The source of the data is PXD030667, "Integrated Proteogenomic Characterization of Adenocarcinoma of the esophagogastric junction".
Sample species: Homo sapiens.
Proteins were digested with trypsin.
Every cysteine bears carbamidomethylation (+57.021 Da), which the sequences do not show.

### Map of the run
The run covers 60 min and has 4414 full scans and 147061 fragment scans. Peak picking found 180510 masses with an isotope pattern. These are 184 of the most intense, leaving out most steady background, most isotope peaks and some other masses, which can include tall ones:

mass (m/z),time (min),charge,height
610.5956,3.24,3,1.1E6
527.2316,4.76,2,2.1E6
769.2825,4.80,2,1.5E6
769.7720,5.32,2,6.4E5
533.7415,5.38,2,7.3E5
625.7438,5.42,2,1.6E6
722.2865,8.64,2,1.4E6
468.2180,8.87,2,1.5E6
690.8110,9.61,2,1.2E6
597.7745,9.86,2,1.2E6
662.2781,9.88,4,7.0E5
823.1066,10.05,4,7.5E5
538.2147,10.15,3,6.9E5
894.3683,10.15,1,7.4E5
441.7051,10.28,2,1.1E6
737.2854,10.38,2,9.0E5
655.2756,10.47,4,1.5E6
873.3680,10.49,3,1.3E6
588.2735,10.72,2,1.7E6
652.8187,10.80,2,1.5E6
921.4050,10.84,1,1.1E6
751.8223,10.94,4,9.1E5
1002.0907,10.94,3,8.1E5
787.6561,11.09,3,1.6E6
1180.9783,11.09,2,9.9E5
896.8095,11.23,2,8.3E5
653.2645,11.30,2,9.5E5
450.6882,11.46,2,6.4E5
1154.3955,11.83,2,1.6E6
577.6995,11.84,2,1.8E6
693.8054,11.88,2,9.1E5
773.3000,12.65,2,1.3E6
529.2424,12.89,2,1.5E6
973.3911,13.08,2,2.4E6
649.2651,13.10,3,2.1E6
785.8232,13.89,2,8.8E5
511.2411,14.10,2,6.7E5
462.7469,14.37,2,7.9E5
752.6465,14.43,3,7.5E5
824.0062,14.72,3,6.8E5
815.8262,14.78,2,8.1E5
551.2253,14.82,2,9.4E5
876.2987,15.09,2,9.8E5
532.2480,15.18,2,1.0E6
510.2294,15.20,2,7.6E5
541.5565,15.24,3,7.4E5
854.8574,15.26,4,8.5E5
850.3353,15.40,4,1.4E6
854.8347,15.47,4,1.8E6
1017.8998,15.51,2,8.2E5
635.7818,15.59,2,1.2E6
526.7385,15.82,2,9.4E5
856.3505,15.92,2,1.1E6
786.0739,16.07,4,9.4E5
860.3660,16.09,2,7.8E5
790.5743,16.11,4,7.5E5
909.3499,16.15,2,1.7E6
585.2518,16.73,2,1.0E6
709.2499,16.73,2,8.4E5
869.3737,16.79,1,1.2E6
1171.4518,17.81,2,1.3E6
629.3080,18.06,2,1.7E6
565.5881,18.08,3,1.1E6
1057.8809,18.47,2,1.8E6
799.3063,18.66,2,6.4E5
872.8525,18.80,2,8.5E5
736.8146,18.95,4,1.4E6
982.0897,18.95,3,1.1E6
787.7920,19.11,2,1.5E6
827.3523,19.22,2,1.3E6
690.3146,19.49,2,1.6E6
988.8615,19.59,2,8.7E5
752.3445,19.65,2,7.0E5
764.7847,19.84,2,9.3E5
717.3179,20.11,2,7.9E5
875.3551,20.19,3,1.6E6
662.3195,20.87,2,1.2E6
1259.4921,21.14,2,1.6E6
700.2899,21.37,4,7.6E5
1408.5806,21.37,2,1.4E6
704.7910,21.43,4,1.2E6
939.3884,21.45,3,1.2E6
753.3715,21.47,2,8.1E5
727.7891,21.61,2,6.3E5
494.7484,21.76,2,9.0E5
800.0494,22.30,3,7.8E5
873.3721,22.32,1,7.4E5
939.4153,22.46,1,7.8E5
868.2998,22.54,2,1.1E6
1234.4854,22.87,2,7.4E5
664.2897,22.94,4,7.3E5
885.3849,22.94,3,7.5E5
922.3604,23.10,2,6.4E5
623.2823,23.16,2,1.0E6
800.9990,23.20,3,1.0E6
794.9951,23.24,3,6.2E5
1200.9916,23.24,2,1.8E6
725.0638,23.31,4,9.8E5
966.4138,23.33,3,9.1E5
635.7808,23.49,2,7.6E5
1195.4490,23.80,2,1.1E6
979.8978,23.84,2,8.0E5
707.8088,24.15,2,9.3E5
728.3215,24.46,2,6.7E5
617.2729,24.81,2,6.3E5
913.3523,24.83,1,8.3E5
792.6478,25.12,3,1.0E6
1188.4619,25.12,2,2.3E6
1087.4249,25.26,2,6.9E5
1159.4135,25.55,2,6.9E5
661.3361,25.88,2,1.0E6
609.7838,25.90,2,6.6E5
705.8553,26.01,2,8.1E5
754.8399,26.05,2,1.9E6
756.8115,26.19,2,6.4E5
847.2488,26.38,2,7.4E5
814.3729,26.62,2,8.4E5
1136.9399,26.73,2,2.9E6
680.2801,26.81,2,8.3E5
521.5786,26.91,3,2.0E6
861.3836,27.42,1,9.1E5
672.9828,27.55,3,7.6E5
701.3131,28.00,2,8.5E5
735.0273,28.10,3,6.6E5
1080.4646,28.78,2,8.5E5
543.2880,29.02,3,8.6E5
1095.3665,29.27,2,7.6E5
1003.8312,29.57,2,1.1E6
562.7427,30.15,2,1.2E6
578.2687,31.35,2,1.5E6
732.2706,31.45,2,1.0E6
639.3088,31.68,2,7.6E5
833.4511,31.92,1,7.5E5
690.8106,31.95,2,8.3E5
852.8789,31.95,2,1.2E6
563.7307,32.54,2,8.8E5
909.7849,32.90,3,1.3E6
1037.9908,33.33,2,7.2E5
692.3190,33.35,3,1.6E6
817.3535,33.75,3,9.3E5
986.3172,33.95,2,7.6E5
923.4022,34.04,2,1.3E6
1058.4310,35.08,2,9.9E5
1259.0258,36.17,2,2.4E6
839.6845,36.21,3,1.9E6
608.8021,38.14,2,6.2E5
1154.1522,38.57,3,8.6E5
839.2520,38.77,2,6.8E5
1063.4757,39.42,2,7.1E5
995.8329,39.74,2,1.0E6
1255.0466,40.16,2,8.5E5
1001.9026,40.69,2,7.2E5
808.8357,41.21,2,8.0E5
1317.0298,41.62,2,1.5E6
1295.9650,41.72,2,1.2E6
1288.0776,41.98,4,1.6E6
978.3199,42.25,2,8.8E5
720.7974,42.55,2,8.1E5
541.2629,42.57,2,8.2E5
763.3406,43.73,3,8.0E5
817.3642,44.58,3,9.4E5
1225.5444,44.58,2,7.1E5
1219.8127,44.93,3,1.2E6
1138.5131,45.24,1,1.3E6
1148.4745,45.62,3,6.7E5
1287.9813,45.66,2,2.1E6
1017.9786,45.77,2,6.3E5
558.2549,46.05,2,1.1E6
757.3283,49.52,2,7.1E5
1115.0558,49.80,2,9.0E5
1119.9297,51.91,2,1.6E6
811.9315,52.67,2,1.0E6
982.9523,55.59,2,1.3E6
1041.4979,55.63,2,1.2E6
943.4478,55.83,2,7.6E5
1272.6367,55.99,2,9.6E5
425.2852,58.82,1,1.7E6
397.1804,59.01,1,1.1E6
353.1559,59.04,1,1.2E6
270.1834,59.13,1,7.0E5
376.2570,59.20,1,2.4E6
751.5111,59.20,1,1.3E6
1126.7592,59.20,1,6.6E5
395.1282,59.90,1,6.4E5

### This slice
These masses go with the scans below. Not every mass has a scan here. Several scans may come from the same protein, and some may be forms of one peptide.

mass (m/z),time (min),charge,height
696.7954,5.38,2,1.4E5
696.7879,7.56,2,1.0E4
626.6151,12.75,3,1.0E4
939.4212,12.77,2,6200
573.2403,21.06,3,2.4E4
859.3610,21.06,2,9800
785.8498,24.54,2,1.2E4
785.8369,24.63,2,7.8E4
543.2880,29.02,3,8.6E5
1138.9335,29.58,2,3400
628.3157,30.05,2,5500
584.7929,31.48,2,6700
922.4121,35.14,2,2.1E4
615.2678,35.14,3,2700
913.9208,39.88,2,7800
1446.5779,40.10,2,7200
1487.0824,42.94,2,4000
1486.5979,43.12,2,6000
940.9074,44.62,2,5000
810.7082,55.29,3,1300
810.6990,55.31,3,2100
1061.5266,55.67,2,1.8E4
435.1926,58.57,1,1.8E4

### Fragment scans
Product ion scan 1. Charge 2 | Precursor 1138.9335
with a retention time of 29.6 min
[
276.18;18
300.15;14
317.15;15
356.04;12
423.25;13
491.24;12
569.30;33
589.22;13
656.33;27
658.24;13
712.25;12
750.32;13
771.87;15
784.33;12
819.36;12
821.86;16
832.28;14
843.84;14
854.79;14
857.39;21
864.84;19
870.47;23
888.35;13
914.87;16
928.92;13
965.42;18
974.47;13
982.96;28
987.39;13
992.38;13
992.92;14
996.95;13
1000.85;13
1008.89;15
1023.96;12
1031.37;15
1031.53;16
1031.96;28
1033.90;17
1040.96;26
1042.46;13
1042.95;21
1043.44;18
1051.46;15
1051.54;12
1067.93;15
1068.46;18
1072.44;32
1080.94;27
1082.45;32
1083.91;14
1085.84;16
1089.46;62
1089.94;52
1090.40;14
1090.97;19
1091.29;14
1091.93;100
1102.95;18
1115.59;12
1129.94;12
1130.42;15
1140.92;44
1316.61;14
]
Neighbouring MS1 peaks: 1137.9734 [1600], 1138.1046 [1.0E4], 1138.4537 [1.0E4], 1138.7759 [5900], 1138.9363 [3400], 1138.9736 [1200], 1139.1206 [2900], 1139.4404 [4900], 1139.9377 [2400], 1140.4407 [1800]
Annotation: 569.30 is y5, 656.33 is y6, 870.47 is y8, 1089.94 is p-H3PO4^2, 1129.94 is p-H2O^2, 1130.42 is p-NH3^2
Call: S[Phospho]IQGSSTSSS[Phospho]ASS[Phospho]TLSHGEVK
How sure: 0.15
Competing matches: S[Phospho]IQGSSTSS[Phospho]SASS[Phospho]TLSHGEVK (0.10); S[Phospho]IQGSSTSSS[Phospho]AS[Phospho]STLSHGEVK (0.05)
From: Disco-interacting protein 2 homolog B (DIP2B, Q9P265), if the peptide is right

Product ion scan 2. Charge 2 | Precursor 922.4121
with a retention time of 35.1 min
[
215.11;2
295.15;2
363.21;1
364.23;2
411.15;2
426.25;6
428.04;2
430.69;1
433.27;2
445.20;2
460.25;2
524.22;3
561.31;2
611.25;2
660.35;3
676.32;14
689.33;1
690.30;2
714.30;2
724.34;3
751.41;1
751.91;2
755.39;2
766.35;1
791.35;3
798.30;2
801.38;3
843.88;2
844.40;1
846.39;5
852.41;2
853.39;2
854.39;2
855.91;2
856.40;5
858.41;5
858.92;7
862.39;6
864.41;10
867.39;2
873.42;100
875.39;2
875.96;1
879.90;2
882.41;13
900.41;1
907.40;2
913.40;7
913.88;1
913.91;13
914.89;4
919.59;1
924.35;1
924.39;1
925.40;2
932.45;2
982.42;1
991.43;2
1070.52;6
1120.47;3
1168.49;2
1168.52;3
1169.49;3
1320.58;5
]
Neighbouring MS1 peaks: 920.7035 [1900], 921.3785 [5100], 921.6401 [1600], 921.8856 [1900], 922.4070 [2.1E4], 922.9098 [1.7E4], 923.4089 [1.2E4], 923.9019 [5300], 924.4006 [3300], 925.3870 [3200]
Annotation: 460.25 is y4, 676.32 is y6, 791.35 is y7, 862.39 is y8, 991.43 is y9, 1120.47 is y10, 1320.58 is y12, 411.15 is b3, 524.22 is b4, 611.25 is b5, 724.34 is b6, 853.39 is b7, 982.42 is b8, 1168.49 is b10, 215.11 is y2-NH3, 844.40 is y8-H2O, 426.25 is b4-H3PO4, 755.39 is b7-H3PO4, 1070.52 is b10-H3PO4, 873.42 is p-H3PO4^2, 913.40 is p-H2O^2, 913.88 is p-NH3^2, 445.20 is internal SEVE, 913.91 is p-H2O^2 13C, 1169.49 is b10 13C
Call: RS[Phospho]SLSLEEADSEVEGR
How sure: 0.65
Competing matches: RSS[Phospho]LSLEEADSEVEGR (0.30)
From: Uncharacterized protein C9orf152 (C9orf152, Q5JTZ5)

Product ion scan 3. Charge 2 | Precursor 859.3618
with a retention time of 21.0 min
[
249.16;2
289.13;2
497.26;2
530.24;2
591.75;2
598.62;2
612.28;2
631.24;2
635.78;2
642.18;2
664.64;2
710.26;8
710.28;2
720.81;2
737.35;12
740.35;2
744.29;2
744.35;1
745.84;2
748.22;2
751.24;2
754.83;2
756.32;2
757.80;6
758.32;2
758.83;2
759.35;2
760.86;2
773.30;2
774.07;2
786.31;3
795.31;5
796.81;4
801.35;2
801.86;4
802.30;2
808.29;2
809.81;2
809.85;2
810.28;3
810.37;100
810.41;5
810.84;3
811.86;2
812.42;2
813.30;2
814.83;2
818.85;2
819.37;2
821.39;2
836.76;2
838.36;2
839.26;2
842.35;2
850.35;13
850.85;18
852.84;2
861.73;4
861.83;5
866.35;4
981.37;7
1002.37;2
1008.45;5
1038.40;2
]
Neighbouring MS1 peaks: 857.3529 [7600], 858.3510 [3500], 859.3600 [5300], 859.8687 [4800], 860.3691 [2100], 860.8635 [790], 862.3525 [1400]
Annotation: 737.35 is y7, 1008.45 is y10, 710.26 is b5, 866.35 is b7, 981.37 is b8, 1038.40 is b9, 757.80 is b13^2, 786.31 is b14^2, 497.26 is b4-H3PO4, 612.28 is b5-H3PO4, 838.36 is a7, 810.37 is p-H3PO4^2, 850.35 is p-H2O^2, 850.85 is p-NH3^2
Call: RRDS[Phospho]DGVDGFEAEGK
How sure: 0.99
From: Zinc finger RNA-binding protein (ZFR, Q96KR1)

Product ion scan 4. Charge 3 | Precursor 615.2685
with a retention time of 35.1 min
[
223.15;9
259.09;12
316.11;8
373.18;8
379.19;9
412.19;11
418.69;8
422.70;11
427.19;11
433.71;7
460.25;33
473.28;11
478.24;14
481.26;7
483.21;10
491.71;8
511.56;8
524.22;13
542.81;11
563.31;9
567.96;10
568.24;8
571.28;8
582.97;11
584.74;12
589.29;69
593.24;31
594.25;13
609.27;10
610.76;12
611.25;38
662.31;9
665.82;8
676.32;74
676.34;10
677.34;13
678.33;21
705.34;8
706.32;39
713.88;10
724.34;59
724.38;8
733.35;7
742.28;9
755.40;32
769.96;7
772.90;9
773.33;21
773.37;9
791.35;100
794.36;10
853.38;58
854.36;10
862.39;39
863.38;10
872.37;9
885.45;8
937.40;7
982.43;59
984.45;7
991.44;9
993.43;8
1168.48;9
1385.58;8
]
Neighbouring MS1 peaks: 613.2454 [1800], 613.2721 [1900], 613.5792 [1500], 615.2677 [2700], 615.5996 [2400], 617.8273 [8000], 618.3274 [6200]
Annotation: 460.25 is y4, 589.29 is y5, 676.32 is y6, 791.35 is y7, 862.39 is y8, 991.44 is y9, 524.22 is b4, 611.25 is b5, 724.34 is b6, 853.38 is b7, 427.19 is b7^2, 982.43 is b8, 491.71 is b8^2, 1168.48 is b10, 584.74 is b10^2, 571.28 is y5-H2O, 773.33 is y7-H2O, 422.70 is y8-H2O^2, 593.24 is b5-H2O, 706.32 is b6-H2O, 755.40 is b7-H3PO4, 483.21 is b8-NH3^2, 478.24 is b9-H3PO4^2, 609.27 is p-H2O^3, 259.09 is internal EE
Call: RS[Phospho]SLSLEEADSEVEGR
How sure: 0.55
Competing matches: RSS[Phospho]LSLEEADSEVEGR (0.40)
From: Uncharacterized protein C9orf152 (C9orf152, Q5JTZ5)

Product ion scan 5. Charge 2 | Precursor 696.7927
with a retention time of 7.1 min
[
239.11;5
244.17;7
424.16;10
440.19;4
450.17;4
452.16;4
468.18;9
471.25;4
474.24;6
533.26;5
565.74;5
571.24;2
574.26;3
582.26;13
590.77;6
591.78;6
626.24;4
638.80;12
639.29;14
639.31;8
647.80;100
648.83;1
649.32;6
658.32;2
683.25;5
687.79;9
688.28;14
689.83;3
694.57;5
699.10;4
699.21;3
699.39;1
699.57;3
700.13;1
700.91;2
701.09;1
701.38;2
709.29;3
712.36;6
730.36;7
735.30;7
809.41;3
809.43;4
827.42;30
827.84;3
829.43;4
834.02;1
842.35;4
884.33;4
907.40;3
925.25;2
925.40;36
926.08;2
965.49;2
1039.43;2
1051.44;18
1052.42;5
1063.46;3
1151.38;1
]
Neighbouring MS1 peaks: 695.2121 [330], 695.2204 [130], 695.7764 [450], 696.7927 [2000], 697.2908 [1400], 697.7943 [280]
Annotation: 244.17 is y2, 626.24 is y6, 925.40 is y9, 582.26 is y11^2, 468.18 is b4, 471.25 is y5-H3PO4, 709.29 is y7-H2O, 730.36 is y8-H3PO4, 827.42 is y9-H3PO4, 907.40 is y9-H2O, 533.26 is y11-H3PO4^2, 590.77 is y12-H3PO4^2, 450.17 is b4-H2O, 1051.44 is b11-H3PO4, 440.19 is a4, 647.80 is p-H3PO4^2, 687.79 is p-H2O^2, 688.28 is p-NH3^2, 239.11 is internal TH
Call: NDTHPTTGSAS[Phospho]PK
How sure: 0.80
Competing matches: NDTHPTTGS[Phospho]ASPK (0.15)
From: Myeloid cell surface antigen CD33 (CD33, P20138)

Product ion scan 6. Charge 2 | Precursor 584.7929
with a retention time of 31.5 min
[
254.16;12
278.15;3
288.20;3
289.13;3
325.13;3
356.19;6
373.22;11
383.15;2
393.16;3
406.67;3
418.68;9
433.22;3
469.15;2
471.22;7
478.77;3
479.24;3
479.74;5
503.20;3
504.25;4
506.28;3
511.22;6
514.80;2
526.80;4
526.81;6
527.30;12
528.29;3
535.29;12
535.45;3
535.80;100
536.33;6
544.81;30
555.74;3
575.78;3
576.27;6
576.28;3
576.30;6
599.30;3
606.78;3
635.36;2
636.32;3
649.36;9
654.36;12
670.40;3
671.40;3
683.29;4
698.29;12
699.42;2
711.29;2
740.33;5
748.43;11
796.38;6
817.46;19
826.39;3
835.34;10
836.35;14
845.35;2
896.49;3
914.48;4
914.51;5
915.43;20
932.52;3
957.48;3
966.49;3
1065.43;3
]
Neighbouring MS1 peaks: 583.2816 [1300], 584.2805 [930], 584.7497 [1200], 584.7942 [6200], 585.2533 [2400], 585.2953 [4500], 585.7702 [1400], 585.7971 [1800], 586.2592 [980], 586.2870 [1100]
Annotation: 373.22 is y3, 649.36 is y5, 748.43 is y6, 915.43 is y7, 254.16 is b2, 683.29 is b5, 796.38 is b6, 356.19 is y3-NH3, 817.46 is y7-H3PO4, 914.51 is y8-H3PO4, 503.20 is b4-NH3, 896.49 is b8-H3PO4, 393.16 is a3, 535.80 is p-H3PO4^2, 575.78 is p-H2O^2, 576.28 is p-NH3^2
Call: RPS[Phospho]VYLPTR
How sure: 0.99
From: DET1- and DDB1-associated protein 1 (DDA1, Q9BW61)

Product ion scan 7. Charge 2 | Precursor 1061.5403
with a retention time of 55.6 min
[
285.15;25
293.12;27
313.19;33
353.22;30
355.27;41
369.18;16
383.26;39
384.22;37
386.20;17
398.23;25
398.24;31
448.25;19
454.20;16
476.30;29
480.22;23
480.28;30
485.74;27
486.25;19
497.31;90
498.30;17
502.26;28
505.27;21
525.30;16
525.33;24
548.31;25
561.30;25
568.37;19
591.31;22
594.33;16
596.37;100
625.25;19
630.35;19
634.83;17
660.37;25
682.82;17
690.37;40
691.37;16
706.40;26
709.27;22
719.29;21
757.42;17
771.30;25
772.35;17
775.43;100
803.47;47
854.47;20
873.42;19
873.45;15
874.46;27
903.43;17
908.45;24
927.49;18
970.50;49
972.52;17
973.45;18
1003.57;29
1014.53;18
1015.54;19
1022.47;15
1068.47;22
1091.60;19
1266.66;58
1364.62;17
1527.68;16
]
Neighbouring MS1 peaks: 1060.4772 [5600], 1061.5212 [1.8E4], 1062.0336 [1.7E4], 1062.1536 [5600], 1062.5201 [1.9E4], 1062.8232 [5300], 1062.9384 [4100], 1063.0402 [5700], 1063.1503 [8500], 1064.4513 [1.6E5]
Annotation: 771.30 is y6, 1068.47 is y9, 313.19 is b3, 384.22 is b4, 497.31 is b5, 596.37 is b6, 873.45 is y8-H3PO4, 970.50 is y9-H3PO4, 480.28 is b5-NH3, 285.15 is internal NVA, 383.26 is internal VALV
Call: VNVALVYPPTPTVIS[Phospho]PCSK
How sure: 0.80
Competing matches: VNVALVYPPTPTVISPCS[Phospho]K (0.10)
From: Malignant fibrous histiocytoma-amplified sequence 1 (MFHAS1, Q9Y4C4)

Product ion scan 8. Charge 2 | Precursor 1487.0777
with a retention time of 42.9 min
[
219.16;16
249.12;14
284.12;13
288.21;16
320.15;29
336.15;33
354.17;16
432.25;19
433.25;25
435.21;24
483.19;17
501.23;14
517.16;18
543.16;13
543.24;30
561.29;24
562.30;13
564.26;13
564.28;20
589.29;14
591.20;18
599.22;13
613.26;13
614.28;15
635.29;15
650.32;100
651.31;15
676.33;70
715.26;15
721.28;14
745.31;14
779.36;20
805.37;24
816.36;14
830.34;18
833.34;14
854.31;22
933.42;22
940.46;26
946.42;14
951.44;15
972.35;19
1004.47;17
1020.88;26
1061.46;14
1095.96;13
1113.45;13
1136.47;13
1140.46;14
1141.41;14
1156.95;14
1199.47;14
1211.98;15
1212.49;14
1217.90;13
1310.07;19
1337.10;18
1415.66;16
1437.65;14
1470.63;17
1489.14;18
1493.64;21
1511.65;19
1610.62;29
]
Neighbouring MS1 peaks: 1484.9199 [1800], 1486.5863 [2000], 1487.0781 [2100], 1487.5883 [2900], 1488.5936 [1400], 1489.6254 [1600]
Annotation: 288.21 is y2, 432.25 is y4, 561.29 is y5, 676.33 is y6, 805.37 is y7, 854.31 is y15^2, 336.15 is b3, 650.32 is b6, 933.42 is b9, 1004.47 is b10, 946.42 is y9-NH3, 1199.47 is y11-H3PO4
Call: STFVQSPADACTPPDTS[Phospho]S[Phospho]ASEDEGSLR at M+1
How sure: 0.30
Competing matches: STFVQSPADACTPPDTS[Phospho]SAS[Phospho]EDEGSLR at M+1 (0.25); STFVQSPADACTPPDTSS[Phospho]AS[Phospho]EDEGSLR at M+1 (0.15)
From: Disco-interacting protein 2 homolog B (DIP2B, Q9P265), if the peptide is right

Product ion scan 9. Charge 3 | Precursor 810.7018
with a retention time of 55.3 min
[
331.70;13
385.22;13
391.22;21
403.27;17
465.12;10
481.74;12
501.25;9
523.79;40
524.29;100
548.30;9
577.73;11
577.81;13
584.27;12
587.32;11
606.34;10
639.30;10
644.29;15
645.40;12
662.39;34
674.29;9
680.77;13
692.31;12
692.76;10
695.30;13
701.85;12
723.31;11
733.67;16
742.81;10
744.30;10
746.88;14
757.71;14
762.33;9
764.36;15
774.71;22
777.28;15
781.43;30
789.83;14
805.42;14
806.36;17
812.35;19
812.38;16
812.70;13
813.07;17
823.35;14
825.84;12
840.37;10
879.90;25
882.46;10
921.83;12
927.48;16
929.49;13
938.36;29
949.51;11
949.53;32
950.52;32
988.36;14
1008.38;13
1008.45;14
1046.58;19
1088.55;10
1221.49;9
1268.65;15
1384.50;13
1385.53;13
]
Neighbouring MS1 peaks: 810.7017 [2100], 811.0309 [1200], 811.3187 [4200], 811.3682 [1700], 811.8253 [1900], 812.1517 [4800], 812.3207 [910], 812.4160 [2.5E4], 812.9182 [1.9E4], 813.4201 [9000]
Annotation: 587.32 is y5, 781.43 is y7, 391.22 is y7^2, 949.53 is y9, 1046.58 is y10, 523.79 is y10^2, 746.88 is y14^2, 938.36 is b9, 1221.49 is b12, 692.76 is b13^2, 789.83 is b15^2, 840.37 is b9-H3PO4, 1008.45 is b11-H3PO4, 692.31 is b14-H3PO4^2
Call: AMGAGHFS[Phospho]VPADYPPAPPAFPPR
How sure: 0.90
From: Endoribonuclease ZC3H12A (ZC3H12A, Q5D1E8)

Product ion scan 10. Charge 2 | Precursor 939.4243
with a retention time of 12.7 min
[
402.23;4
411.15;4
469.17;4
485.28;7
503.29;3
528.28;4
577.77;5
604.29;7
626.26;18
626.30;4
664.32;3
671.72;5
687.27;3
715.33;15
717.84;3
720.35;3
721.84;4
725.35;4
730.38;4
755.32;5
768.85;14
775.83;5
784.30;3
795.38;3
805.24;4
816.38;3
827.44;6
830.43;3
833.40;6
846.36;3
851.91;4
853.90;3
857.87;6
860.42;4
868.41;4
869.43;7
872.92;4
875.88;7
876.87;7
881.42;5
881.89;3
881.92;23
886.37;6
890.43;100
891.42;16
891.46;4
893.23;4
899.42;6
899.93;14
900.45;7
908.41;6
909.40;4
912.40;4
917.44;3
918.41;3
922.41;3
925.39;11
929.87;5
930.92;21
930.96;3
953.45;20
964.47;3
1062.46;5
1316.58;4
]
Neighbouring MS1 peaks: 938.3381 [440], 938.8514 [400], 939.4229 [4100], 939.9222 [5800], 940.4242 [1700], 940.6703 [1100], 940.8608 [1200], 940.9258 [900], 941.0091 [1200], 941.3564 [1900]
Annotation: 402.23 is y4, 626.26 is y6, 925.39 is y9, 1062.46 is y10, 485.28 is b5, 715.33 is b7, 816.38 is b8, 953.45 is b9, 528.28 is y6-H3PO4, 730.38 is y8-H3PO4, 827.44 is y9-H3PO4, 964.47 is y10-H3PO4, 725.35 is b15-H3PO4^2, 768.85 is b16-H3PO4^2, 857.87 is b17-NH3^2, 890.43 is p-H3PO4^2, 930.92 is p-NH3^2, 469.17 is internal N[Deamidated]DTH
Call: TAVGRN[Deamidated]DTHPTTGS[Phospho]ASPK
How sure: 0.70
From: Myeloid cell surface antigen CD33 (CD33, P20138), if the peptide is right

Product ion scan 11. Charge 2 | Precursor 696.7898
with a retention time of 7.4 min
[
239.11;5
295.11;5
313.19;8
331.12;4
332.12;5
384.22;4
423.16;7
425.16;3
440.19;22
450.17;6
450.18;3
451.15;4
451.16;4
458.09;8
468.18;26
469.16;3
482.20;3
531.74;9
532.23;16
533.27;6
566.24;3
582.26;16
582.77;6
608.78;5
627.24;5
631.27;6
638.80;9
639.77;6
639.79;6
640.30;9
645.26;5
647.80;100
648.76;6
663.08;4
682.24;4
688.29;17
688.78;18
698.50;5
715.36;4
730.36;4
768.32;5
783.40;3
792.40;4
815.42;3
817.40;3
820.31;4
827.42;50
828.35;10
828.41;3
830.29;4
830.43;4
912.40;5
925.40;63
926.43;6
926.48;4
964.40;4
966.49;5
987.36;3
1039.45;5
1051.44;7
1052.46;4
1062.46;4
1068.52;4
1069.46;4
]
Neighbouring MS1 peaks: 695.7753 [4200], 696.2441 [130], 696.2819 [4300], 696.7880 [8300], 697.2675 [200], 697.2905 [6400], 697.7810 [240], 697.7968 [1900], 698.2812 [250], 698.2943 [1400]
Annotation: 482.20 is y4, 828.35 is y8, 925.40 is y9, 1062.46 is y10, 531.74 is y10^2, 582.26 is y11^2, 639.77 is y12^2, 331.12 is b3, 468.18 is b4, 313.19 is y3-H3PO4, 384.22 is y4-H3PO4, 730.36 is y8-H3PO4, 827.42 is y9-H3PO4, 533.27 is y11-H3PO4^2, 450.18 is b4-H2O, 451.16 is b4-NH3, 964.40 is b10-H2O, 1051.44 is b11-H3PO4, 440.19 is a4, 647.80 is p-H3PO4^2, 688.29 is p-NH3^2, 239.11 is internal TH
Call: NDTHPTTGSAS[Phospho]PK
How sure: 0.90
Competing matches: NDTHPTTGS[Phospho]ASPK (0.05)
From: Myeloid cell surface antigen CD33 (CD33, P20138)

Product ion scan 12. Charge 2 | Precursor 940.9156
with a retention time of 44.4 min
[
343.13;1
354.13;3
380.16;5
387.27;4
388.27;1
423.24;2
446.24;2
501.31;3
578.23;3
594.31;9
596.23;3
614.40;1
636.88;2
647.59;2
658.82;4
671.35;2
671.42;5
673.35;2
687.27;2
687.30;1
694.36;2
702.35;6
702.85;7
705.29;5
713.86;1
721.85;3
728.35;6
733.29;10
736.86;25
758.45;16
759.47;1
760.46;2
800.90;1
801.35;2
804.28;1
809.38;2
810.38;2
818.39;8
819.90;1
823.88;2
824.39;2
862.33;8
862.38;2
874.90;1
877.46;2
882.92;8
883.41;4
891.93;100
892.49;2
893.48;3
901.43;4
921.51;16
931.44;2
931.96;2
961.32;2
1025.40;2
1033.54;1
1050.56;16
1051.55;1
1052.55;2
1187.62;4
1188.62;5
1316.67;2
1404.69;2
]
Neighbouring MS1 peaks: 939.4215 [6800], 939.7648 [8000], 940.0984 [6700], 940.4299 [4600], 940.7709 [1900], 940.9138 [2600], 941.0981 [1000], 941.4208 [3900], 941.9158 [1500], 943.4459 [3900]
Annotation: 387.27 is y3, 501.31 is y4, 614.40 is y5, 671.42 is y6, 758.45 is y7, 921.51 is y8, 1050.56 is y9, 1187.62 is y10, 594.31 is y10^2, 1316.67 is y11, 658.82 is y11^2, 702.35 is y12^2, 1033.54 is y9-NH3, 736.86 is y13-H3PO4^2, 818.39 is y14-H3PO4^2, 380.16 is b3-H3PO4, 596.23 is b5-H3PO4, 733.29 is b6-H3PO4, 862.33 is b7-H3PO4, 1025.40 is b8-H3PO4, 891.93 is p-H3PO4^2, 702.85 is y12^2 13C, 1188.62 is y10 13C
Call: FYS[Phospho]SEHEYSGLNIVR
How sure: 0.95
From: UBX domain-containing protein 2B (UBXN2B, Q14CS0)

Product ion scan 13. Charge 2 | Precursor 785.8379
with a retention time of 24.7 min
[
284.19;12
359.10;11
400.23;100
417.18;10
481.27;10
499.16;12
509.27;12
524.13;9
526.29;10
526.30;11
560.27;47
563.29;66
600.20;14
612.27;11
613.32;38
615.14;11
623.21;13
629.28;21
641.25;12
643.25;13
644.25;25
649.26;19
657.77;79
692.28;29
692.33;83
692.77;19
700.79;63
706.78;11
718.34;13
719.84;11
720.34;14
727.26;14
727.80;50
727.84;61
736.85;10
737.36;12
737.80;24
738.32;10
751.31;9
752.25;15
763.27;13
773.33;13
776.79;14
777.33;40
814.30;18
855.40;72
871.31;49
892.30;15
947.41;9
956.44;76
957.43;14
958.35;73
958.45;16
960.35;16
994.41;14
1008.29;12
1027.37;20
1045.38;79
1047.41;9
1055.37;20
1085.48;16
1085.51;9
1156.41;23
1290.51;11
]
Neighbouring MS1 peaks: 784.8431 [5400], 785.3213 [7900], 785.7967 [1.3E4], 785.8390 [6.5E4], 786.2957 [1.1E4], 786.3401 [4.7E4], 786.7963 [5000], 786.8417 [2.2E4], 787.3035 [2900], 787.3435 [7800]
Annotation: 560.27 is y5, 727.26 is y6, 814.30 is y7, 871.31 is y8, 958.35 is y9, 1045.38 is y10, 644.25 is y12^2, 700.79 is y13^2, 284.19 is b3, 526.30 is b5, 613.32 is b6, 629.28 is y6-H3PO4, 773.33 is y8-H3PO4, 947.41 is y10-H3PO4, 1027.37 is y10-H2O, 1156.41 is y11-NH3, 692.28 is y13-NH3^2, 509.27 is b5-NH3, 736.85 is p-H3PO4^2, 777.33 is p-NH3^2, 737.36 is p-H3PO4^2 13C
Call: GILNQSSGSS[Phospho]PDSNK
How sure: 0.98
From: Phosphatidylinositol 4-phosphate 3-kinase C2 domain-containing subunit alpha (PIK3C2A, O00443)

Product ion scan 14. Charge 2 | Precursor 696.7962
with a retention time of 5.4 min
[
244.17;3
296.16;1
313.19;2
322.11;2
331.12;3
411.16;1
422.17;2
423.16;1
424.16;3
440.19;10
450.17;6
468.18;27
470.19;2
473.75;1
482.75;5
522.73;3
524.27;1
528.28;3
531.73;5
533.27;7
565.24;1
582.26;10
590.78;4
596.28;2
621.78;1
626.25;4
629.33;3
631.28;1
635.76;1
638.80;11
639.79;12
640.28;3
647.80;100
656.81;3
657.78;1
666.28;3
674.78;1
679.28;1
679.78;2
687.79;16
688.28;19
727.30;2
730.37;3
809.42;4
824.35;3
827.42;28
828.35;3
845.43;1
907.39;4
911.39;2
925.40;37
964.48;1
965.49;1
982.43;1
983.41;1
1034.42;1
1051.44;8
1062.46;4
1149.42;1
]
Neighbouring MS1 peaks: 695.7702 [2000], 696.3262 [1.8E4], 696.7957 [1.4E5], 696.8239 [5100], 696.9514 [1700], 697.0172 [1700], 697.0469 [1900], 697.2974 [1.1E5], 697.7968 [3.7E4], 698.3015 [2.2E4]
Same precursor as scan 11, but 2 min earlier. Shared peaks include scan 11's b3, b4, y8, y9, y10, y10^2 and y11^2.
Annotation: 244.17 is y2, 411.16 is y3, 626.25 is y6, 727.30 is y7, 828.35 is y8, 925.40 is y9, 1062.46 is y10, 531.73 is y10^2, 582.26 is y11^2, 331.12 is b3, 468.18 is b4, 565.24 is b5, 666.28 is b6, 824.35 is b8, 911.39 is b9, 982.43 is b10, 1149.42 is b11, 313.19 is y3-H3PO4, 528.28 is y6-H3PO4, 629.33 is y7-H3PO4, 730.37 is y8-H3PO4, 827.42 is y9-H3PO4, 907.39 is y9-H2O, 964.48 is y10-H3PO4, 482.75 is y10-H3PO4^2, 522.73 is y10-H2O^2, 533.27 is y11-H3PO4^2, 590.78 is y12-H3PO4^2, 450.17 is b4-H2O, 1051.44 is b11-H3PO4, 440.19 is a4, 647.80 is p-H3PO4^2, 687.79 is p-H2O^2, 688.28 is p-NH3^2, 965.49 is y10-H3PO4 13C
Call: NDTHPTTGSAS[Phospho]PK
How sure: 0.99
From: Myeloid cell surface antigen CD33 (CD33, P20138)

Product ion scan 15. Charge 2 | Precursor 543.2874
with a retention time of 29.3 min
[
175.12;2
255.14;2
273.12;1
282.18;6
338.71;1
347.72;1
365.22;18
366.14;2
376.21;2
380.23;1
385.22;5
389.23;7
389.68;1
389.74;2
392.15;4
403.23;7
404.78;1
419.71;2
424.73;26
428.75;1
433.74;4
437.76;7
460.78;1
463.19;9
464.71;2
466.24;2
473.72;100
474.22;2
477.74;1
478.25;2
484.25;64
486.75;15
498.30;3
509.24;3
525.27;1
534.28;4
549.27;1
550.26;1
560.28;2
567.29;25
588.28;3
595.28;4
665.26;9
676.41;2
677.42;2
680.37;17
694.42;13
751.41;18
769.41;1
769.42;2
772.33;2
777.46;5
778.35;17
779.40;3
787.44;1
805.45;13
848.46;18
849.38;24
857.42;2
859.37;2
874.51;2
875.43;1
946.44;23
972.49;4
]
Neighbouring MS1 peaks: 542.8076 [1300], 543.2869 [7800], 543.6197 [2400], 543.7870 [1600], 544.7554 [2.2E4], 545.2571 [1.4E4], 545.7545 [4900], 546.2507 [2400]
Annotation: 385.22 is y3, 498.30 is y4, 694.42 is y6, 347.72 is y6^2, 875.43 is y7, 972.49 is y8, 486.75 is y8^2, 392.15 is b3, 588.28 is b5, 419.71 is b7^2, 676.41 is y6-H2O, 338.71 is y6-H2O^2, 777.46 is y7-H3PO4, 857.42 is y7-H2O, 389.23 is y7-H3PO4^2, 874.51 is y8-H3PO4, 437.76 is y8-H3PO4^2, 477.74 is y8-H2O^2, 560.28 is a5, 534.28 is p-H2O^2
Call: IPT[Phospho]PVIHTK
How sure: 0.99
From: Creatine kinase U-type, mitochondrial (CKMT1A, P12532)

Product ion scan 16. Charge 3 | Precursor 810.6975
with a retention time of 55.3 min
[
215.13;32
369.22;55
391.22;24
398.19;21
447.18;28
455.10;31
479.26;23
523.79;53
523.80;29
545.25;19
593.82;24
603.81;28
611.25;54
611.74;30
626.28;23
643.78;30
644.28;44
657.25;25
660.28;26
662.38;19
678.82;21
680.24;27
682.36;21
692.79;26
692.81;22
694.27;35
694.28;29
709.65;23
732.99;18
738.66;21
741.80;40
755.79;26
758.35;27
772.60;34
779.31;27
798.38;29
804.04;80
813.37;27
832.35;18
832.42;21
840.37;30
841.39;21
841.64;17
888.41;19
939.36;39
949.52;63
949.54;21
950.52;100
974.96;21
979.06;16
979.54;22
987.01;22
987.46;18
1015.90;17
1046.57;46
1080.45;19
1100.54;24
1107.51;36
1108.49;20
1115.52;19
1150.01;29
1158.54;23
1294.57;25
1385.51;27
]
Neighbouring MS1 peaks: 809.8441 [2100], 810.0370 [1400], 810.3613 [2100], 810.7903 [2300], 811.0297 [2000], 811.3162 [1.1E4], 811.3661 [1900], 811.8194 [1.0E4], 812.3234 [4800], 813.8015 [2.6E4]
The same precursor as scan 9 and at about the same time. Shared peaks include that scan's y7^2, y9, y10 and y10^2.
Annotation: 369.22 is y3, 391.22 is y7^2, 949.52 is y9, 1046.57 is y10, 523.79 is y10^2, 611.25 is b12^2, 840.37 is b9-H3PO4, 643.78 is b13-H3PO4^2, 644.28 is b13-H3PO4^2 13C
Call: AMGAGHFS[Phospho]VPADYPPAPPAFPPR
How sure: 0.90
From: Endoribonuclease ZC3H12A (ZC3H12A, Q5D1E8)

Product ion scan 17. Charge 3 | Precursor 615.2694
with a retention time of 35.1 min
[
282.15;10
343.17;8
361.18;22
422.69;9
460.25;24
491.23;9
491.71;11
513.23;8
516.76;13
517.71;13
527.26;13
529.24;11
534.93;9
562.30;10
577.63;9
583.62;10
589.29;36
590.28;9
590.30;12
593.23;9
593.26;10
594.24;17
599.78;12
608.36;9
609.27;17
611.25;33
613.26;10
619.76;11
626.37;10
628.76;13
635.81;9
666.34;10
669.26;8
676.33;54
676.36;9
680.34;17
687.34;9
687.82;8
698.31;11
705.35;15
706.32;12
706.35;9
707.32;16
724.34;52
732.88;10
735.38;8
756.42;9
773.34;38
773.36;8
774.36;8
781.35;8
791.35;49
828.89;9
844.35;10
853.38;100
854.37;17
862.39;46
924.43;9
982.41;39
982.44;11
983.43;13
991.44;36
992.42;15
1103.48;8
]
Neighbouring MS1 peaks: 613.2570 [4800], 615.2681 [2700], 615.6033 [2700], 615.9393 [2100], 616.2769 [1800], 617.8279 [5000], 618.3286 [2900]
Annotation: 361.18 is y3, 460.25 is y4, 589.29 is y5, 676.33 is y6, 791.35 is y7, 862.39 is y8, 991.44 is y9, 844.35 is y15^2, 611.25 is b5, 724.34 is b6, 853.38 is b7, 982.41 is b8, 491.71 is b8^2, 343.17 is y3-H2O, 773.34 is y7-H2O, 422.69 is y8-H2O^2, 706.32 is b6-H2O, 619.76 is b11-NH3^2, 609.27 is p-H2O^3
Call: RSS[Phospho]LSLEEADSEVEGR
How sure: 0.40
Competing matches: RS[Phospho]SLSLEEADSEVEGR (0.30); RSSLS[Phospho]LEEADSEVEGR (0.25)
From: Uncharacterized protein C9orf152 (C9orf152, Q5JTZ5)

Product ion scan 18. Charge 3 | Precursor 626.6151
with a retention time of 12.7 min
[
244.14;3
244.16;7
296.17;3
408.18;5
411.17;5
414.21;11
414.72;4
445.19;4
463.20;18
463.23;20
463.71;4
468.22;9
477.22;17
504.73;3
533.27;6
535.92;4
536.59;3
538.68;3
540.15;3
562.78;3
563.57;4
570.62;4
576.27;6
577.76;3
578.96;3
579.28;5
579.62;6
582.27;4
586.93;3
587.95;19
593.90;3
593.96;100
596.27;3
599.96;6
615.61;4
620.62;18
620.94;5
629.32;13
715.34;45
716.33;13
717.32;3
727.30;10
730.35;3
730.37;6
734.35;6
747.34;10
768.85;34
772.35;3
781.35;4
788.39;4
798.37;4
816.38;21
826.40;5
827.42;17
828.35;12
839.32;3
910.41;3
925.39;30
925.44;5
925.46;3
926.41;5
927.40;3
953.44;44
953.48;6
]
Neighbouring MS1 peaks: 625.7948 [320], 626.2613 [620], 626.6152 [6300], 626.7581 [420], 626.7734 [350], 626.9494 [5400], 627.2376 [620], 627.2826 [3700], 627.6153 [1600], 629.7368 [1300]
Against scan 14, the neutral mass is about 485.25 Da heavier. Shared peaks include scan 14's y2, y7, y8 and y9. Shifted by that mass: that scan's b3 to 816.38 (b8 here), b4 to 953.44 (b9 here).
Annotation: 244.16 is y2, 727.30 is y7, 828.35 is y8, 925.39 is y9, 463.20 is y9^2, 715.34 is b7, 816.38 is b8, 953.44 is b9, 477.22 is b9^2, 576.27 is b11^2, 734.35 is b15^2, 629.32 is y7-H3PO4, 730.37 is y8-H3PO4, 827.42 is y9-H3PO4, 414.21 is y9-H3PO4^2, 533.27 is y11-H3PO4^2, 798.37 is b8-H2O, 468.22 is b9-H2O^2, 768.85 is b16-H3PO4^2, 788.39 is a8, 925.44 is a9, 593.96 is p-H3PO4^3, 620.62 is p-H2O^3, 620.94 is p-NH3^3
Call: TAVGRN[Deamidated]DTHPTTGSAS[Phospho]PK
How sure: 0.85
From: Myeloid cell surface antigen CD33 (CD33, P20138)

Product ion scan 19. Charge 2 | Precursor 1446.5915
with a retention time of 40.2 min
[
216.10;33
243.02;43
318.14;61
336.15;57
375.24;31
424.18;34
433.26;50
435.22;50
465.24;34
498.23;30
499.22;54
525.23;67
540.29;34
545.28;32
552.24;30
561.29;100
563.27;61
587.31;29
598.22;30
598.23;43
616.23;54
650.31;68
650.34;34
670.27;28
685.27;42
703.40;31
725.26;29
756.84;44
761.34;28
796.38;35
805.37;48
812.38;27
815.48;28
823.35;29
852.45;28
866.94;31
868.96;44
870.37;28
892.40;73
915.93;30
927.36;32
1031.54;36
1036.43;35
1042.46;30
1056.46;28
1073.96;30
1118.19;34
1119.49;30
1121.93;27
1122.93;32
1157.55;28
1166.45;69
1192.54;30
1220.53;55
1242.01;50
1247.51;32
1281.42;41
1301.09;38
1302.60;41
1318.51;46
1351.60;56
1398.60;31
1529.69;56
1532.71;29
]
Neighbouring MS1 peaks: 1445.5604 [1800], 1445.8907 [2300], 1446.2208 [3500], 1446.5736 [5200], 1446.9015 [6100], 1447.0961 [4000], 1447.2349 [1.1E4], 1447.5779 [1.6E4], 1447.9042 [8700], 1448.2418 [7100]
Annotation: 375.24 is y3, 561.29 is y5, 805.37 is y7, 892.40 is y8, 1318.51 is y12, 1121.93 is y21^2, 336.15 is b3, 435.22 is b4, 563.27 is b5, 650.31 is b6, 1119.49 is y11-H3PO4, 1220.53 is y12-H3PO4, 1529.69 is y15-H3PO4, 318.14 is b3-H2O, 545.28 is b5-H2O, 1247.51 is b12-H2O, 616.23 is internal PADACT
Call: STFVQSPADACTPPDTSS[Phospho]ASEDEGSLR
How sure: 0.60
Competing matches: STFVQSPADACTPPDTS[Phospho]SASEDEGSLR (0.25)
From: Disco-interacting protein 2 homolog B (DIP2B, Q9P265)

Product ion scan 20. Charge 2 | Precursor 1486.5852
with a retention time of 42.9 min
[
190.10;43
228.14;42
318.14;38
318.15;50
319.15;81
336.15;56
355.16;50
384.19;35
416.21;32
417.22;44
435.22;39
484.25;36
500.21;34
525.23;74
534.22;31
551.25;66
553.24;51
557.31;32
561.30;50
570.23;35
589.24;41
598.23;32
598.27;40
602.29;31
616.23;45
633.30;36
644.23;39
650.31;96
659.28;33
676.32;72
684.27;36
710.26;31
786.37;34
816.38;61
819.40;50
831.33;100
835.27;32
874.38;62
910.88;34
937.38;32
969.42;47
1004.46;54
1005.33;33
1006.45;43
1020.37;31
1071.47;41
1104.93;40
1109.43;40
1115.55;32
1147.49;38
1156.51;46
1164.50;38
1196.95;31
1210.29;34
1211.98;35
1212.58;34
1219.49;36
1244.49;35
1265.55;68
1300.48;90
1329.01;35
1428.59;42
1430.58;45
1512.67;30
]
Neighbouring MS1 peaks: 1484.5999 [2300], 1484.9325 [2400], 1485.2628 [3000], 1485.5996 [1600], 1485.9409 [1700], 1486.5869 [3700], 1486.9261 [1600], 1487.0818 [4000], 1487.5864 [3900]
Annotation: 561.30 is y5, 676.32 is y6, 1020.37 is y18^2, 336.15 is b3, 435.22 is b4, 650.31 is b6, 1004.46 is b10, 1164.50 is b11, 1265.55 is b12, 874.38 is y8-H3PO4, 1300.48 is y12-H3PO4, 318.15 is b3-H2O, 417.22 is b4-H2O, 1147.49 is b11-NH3, 355.16 is internal PADA
Call: STFVQSPADACTPPDTS[Phospho]SAS[Phospho]EDEGSLR
How sure: 0.40
Competing matches: STFVQSPADACTPPDTSS[Phospho]AS[Phospho]EDEGSLR (0.20); STFVQSPADACTPPDT[Phospho]SSAS[Phospho]EDEGSLR (0.10); STFVQSPADACTPPDTS[Phospho]S[Phospho]ASEDEGSLR (0.10)
From: Disco-interacting protein 2 homolog B (DIP2B, Q9P265), if the peptide is right

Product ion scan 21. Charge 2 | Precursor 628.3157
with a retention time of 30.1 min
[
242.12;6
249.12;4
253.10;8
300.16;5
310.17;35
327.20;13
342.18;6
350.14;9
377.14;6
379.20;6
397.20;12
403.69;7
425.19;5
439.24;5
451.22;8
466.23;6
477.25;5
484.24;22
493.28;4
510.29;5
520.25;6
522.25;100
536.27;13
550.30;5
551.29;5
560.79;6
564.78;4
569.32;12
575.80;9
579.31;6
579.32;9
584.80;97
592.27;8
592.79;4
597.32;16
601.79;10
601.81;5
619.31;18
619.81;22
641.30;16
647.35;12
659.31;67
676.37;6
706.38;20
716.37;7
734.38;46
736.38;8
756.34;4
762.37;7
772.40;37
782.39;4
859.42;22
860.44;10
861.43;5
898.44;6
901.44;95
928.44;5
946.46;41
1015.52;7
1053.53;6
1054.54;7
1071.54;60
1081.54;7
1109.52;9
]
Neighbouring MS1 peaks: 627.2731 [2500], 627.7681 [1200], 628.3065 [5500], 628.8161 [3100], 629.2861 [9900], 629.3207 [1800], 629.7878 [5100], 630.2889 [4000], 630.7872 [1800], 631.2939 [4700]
Annotation: nothing assigned
Call: unassigned

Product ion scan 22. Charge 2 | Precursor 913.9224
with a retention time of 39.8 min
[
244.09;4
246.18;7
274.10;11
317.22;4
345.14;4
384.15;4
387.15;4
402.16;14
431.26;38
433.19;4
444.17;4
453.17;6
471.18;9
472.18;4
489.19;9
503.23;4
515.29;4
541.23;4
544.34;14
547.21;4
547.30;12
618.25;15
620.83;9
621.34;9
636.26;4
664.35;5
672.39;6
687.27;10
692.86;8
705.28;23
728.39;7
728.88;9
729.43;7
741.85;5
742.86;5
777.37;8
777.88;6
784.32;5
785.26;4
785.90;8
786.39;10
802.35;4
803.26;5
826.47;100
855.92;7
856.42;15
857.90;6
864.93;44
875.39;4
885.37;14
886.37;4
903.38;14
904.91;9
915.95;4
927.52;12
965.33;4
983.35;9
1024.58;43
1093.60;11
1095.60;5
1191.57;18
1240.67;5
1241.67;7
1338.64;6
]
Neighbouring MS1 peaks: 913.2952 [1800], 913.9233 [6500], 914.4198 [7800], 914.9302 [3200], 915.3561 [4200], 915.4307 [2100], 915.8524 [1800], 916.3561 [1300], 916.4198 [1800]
Annotation: 246.18 is y2, 317.22 is y3, 431.26 is y5, 544.34 is y6, 672.39 is y7, 729.43 is y8, 826.47 is y9, 927.52 is y10, 1024.58 is y11, 1191.57 is y12, 1338.64 is y13, 741.85 is y15^2, 777.37 is y16^2, 274.10 is b3, 345.14 is b4, 402.16 is b5, 489.19 is b6, 636.26 is b7, 803.26 is b8, 1093.60 is y12-H3PO4, 547.30 is y12-H3PO4^2, 1240.67 is y13-H3PO4, 620.83 is y13-H3PO4^2, 664.35 is y14-H3PO4^2, 692.86 is y15-H3PO4^2, 728.39 is y16-H3PO4^2, 785.90 is y17-H3PO4^2, 384.15 is b5-H2O, 471.18 is b6-H2O, 618.25 is b7-H2O, 705.28 is b8-H3PO4, 785.26 is b8-H2O, 802.35 is b9-H3PO4, 903.38 is b10-H3PO4, 983.35 is b10-H2O, 864.93 is p-H3PO4^2, 904.91 is p-H2O^2, 244.09 is internal DAG, 621.34 is y13-H3PO4^2 13C, 728.88 is y16-H3PO4^2 13C, 1241.67 is y13-H3PO4 13C
Call: SADAGSFS[Phospho]PTPGQIGGAVK
How sure: 0.99
From: Phosphatidylinositol 4-phosphate 3-kinase C2 domain-containing subunit alpha (PIK3C2A, O00443)

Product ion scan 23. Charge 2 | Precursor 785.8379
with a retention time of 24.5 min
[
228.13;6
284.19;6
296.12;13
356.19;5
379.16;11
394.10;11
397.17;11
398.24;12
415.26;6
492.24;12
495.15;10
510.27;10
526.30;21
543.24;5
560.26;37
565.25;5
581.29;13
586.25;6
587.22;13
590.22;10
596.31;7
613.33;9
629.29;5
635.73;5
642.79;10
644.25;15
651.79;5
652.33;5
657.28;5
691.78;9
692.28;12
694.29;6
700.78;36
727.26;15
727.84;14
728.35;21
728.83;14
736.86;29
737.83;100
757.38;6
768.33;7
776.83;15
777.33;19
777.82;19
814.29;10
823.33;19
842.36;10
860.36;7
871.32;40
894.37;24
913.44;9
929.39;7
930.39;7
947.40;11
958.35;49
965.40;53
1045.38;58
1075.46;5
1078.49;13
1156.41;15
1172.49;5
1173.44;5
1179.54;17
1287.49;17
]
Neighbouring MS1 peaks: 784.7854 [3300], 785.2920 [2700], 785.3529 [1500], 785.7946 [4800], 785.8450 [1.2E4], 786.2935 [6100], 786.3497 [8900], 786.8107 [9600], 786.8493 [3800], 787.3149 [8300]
The same precursor as scan 13 and at about the same time. The peaks in common include that scan's y5, y6, y7, y8, y9, y10, y12^2 and y13^2.
Annotation: 560.26 is y5, 727.26 is y6, 814.29 is y7, 871.32 is y8, 958.35 is y9, 1045.38 is y10, 1173.44 is y11, 587.22 is y11^2, 1287.49 is y12, 644.25 is y12^2, 700.78 is y13^2, 284.19 is b3, 398.24 is b4, 526.30 is b5, 613.33 is b6, 757.38 is b8, 543.24 is y5-NH3, 629.29 is y6-H3PO4, 860.36 is y9-H3PO4, 947.40 is y10-H3PO4, 1075.46 is y11-H3PO4, 1156.41 is y11-NH3, 635.73 is y12-NH3^2, 651.79 is y13-H3PO4^2, 691.78 is y13-H2O^2, 692.28 is y13-NH3^2, 596.31 is b6-NH3, 913.44 is b10-H3PO4, 776.83 is p-H2O^2, 777.33 is p-NH3^2, 228.13 is internal LN
Call: GILNQSSGSS[Phospho]PDSNK
How sure: 0.98
From: Phosphatidylinositol 4-phosphate 3-kinase C2 domain-containing subunit alpha (PIK3C2A, O00443)

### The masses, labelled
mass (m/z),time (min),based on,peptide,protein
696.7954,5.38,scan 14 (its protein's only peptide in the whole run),NDTHPTTGSAS[Phospho]PK,CD33 (rests on one peptide)
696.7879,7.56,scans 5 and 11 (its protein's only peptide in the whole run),NDTHPTTGSAS[Phospho]PK (site uncertain),CD33 (rests on one peptide)
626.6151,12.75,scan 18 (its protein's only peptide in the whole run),TAVGRN[Deamidated]DTHPTTGSAS[Phospho]PK,CD33 (rests on one peptide)
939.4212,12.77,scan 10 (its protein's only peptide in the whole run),TAVGRN[Deamidated]DTHPTTGS[Phospho]ASPK (uncertain),"CD33, if the peptide is right (rests on one peptide)"
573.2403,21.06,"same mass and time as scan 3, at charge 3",RRDS[Phospho]DGVDGFEAEGK,ZFR
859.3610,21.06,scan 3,RRDS[Phospho]DGVDGFEAEGK,ZFR
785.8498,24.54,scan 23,GILNQSSGSS[Phospho]PDSNK,PIK3C2A
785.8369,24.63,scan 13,GILNQSSGSS[Phospho]PDSNK,PIK3C2A
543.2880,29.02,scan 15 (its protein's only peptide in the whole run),IPT[Phospho]PVIHTK,CKMT1A (rests on one peptide)
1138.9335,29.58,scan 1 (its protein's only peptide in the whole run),S[Phospho]IQGSSTSSS[Phospho]ASS[Phospho]TLSHGEVK (only a guess),"DIP2B, if the peptide is right (rests on one peptide)"
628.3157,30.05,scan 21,unlabelled,-
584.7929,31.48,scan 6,RPS[Phospho]VYLPTR,DDA1
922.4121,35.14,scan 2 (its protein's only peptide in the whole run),RS[Phospho]SLSLEEADSEVEGR (site uncertain),C9orf152 (rests on one peptide)
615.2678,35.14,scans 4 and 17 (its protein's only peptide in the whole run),RS[Phospho]SLSLEEADSEVEGR (site uncertain),C9orf152 (rests on one peptide)
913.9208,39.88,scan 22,SADAGSFS[Phospho]PTPGQIGGAVK,PIK3C2A
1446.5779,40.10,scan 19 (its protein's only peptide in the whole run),STFVQSPADACTPPDTSS[Phospho]ASEDEGSLR (site uncertain),DIP2B (rests on one peptide)
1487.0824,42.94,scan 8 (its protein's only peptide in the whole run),STFVQSPADACTPPDTS[Phospho]S[Phospho]ASEDEGSLR at M+1 (only a guess),"DIP2B, if the peptide is right (rests on one peptide)"
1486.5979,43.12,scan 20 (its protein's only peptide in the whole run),STFVQSPADACTPPDTS[Phospho]SAS[Phospho]EDEGSLR (only a guess),"DIP2B, if the peptide is right (rests on one peptide)"
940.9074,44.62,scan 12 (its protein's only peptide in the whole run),FYS[Phospho]SEHEYSGLNIVR,UBXN2B (rests on one peptide)
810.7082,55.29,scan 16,AMGAGHFS[Phospho]VPADYPPAPPAFPPR,ZC3H12A
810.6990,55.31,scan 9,AMGAGHFS[Phospho]VPADYPPAPPAFPPR,ZC3H12A
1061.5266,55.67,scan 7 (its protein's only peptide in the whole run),VNVALVYPPTPTVIS[Phospho]PCSK (site uncertain),MFHAS1 (rests on one peptide)
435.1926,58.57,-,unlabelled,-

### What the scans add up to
- Scans 5, 11, 14 and 18: 2 peptides of Myeloid cell surface antigen CD33 (CD33, P20138). These scans cover residues 292-309 of its 364 residues. Scan 10 may belong here too.
- Scans 13, 22 and 23: 2 peptides of Phosphatidylinositol 4-phosphate 3-kinase C2 domain-containing subunit alpha (PIK3C2A, O00443). These scans cover residues 766-780 and 1546-1564 of its 1686 residues.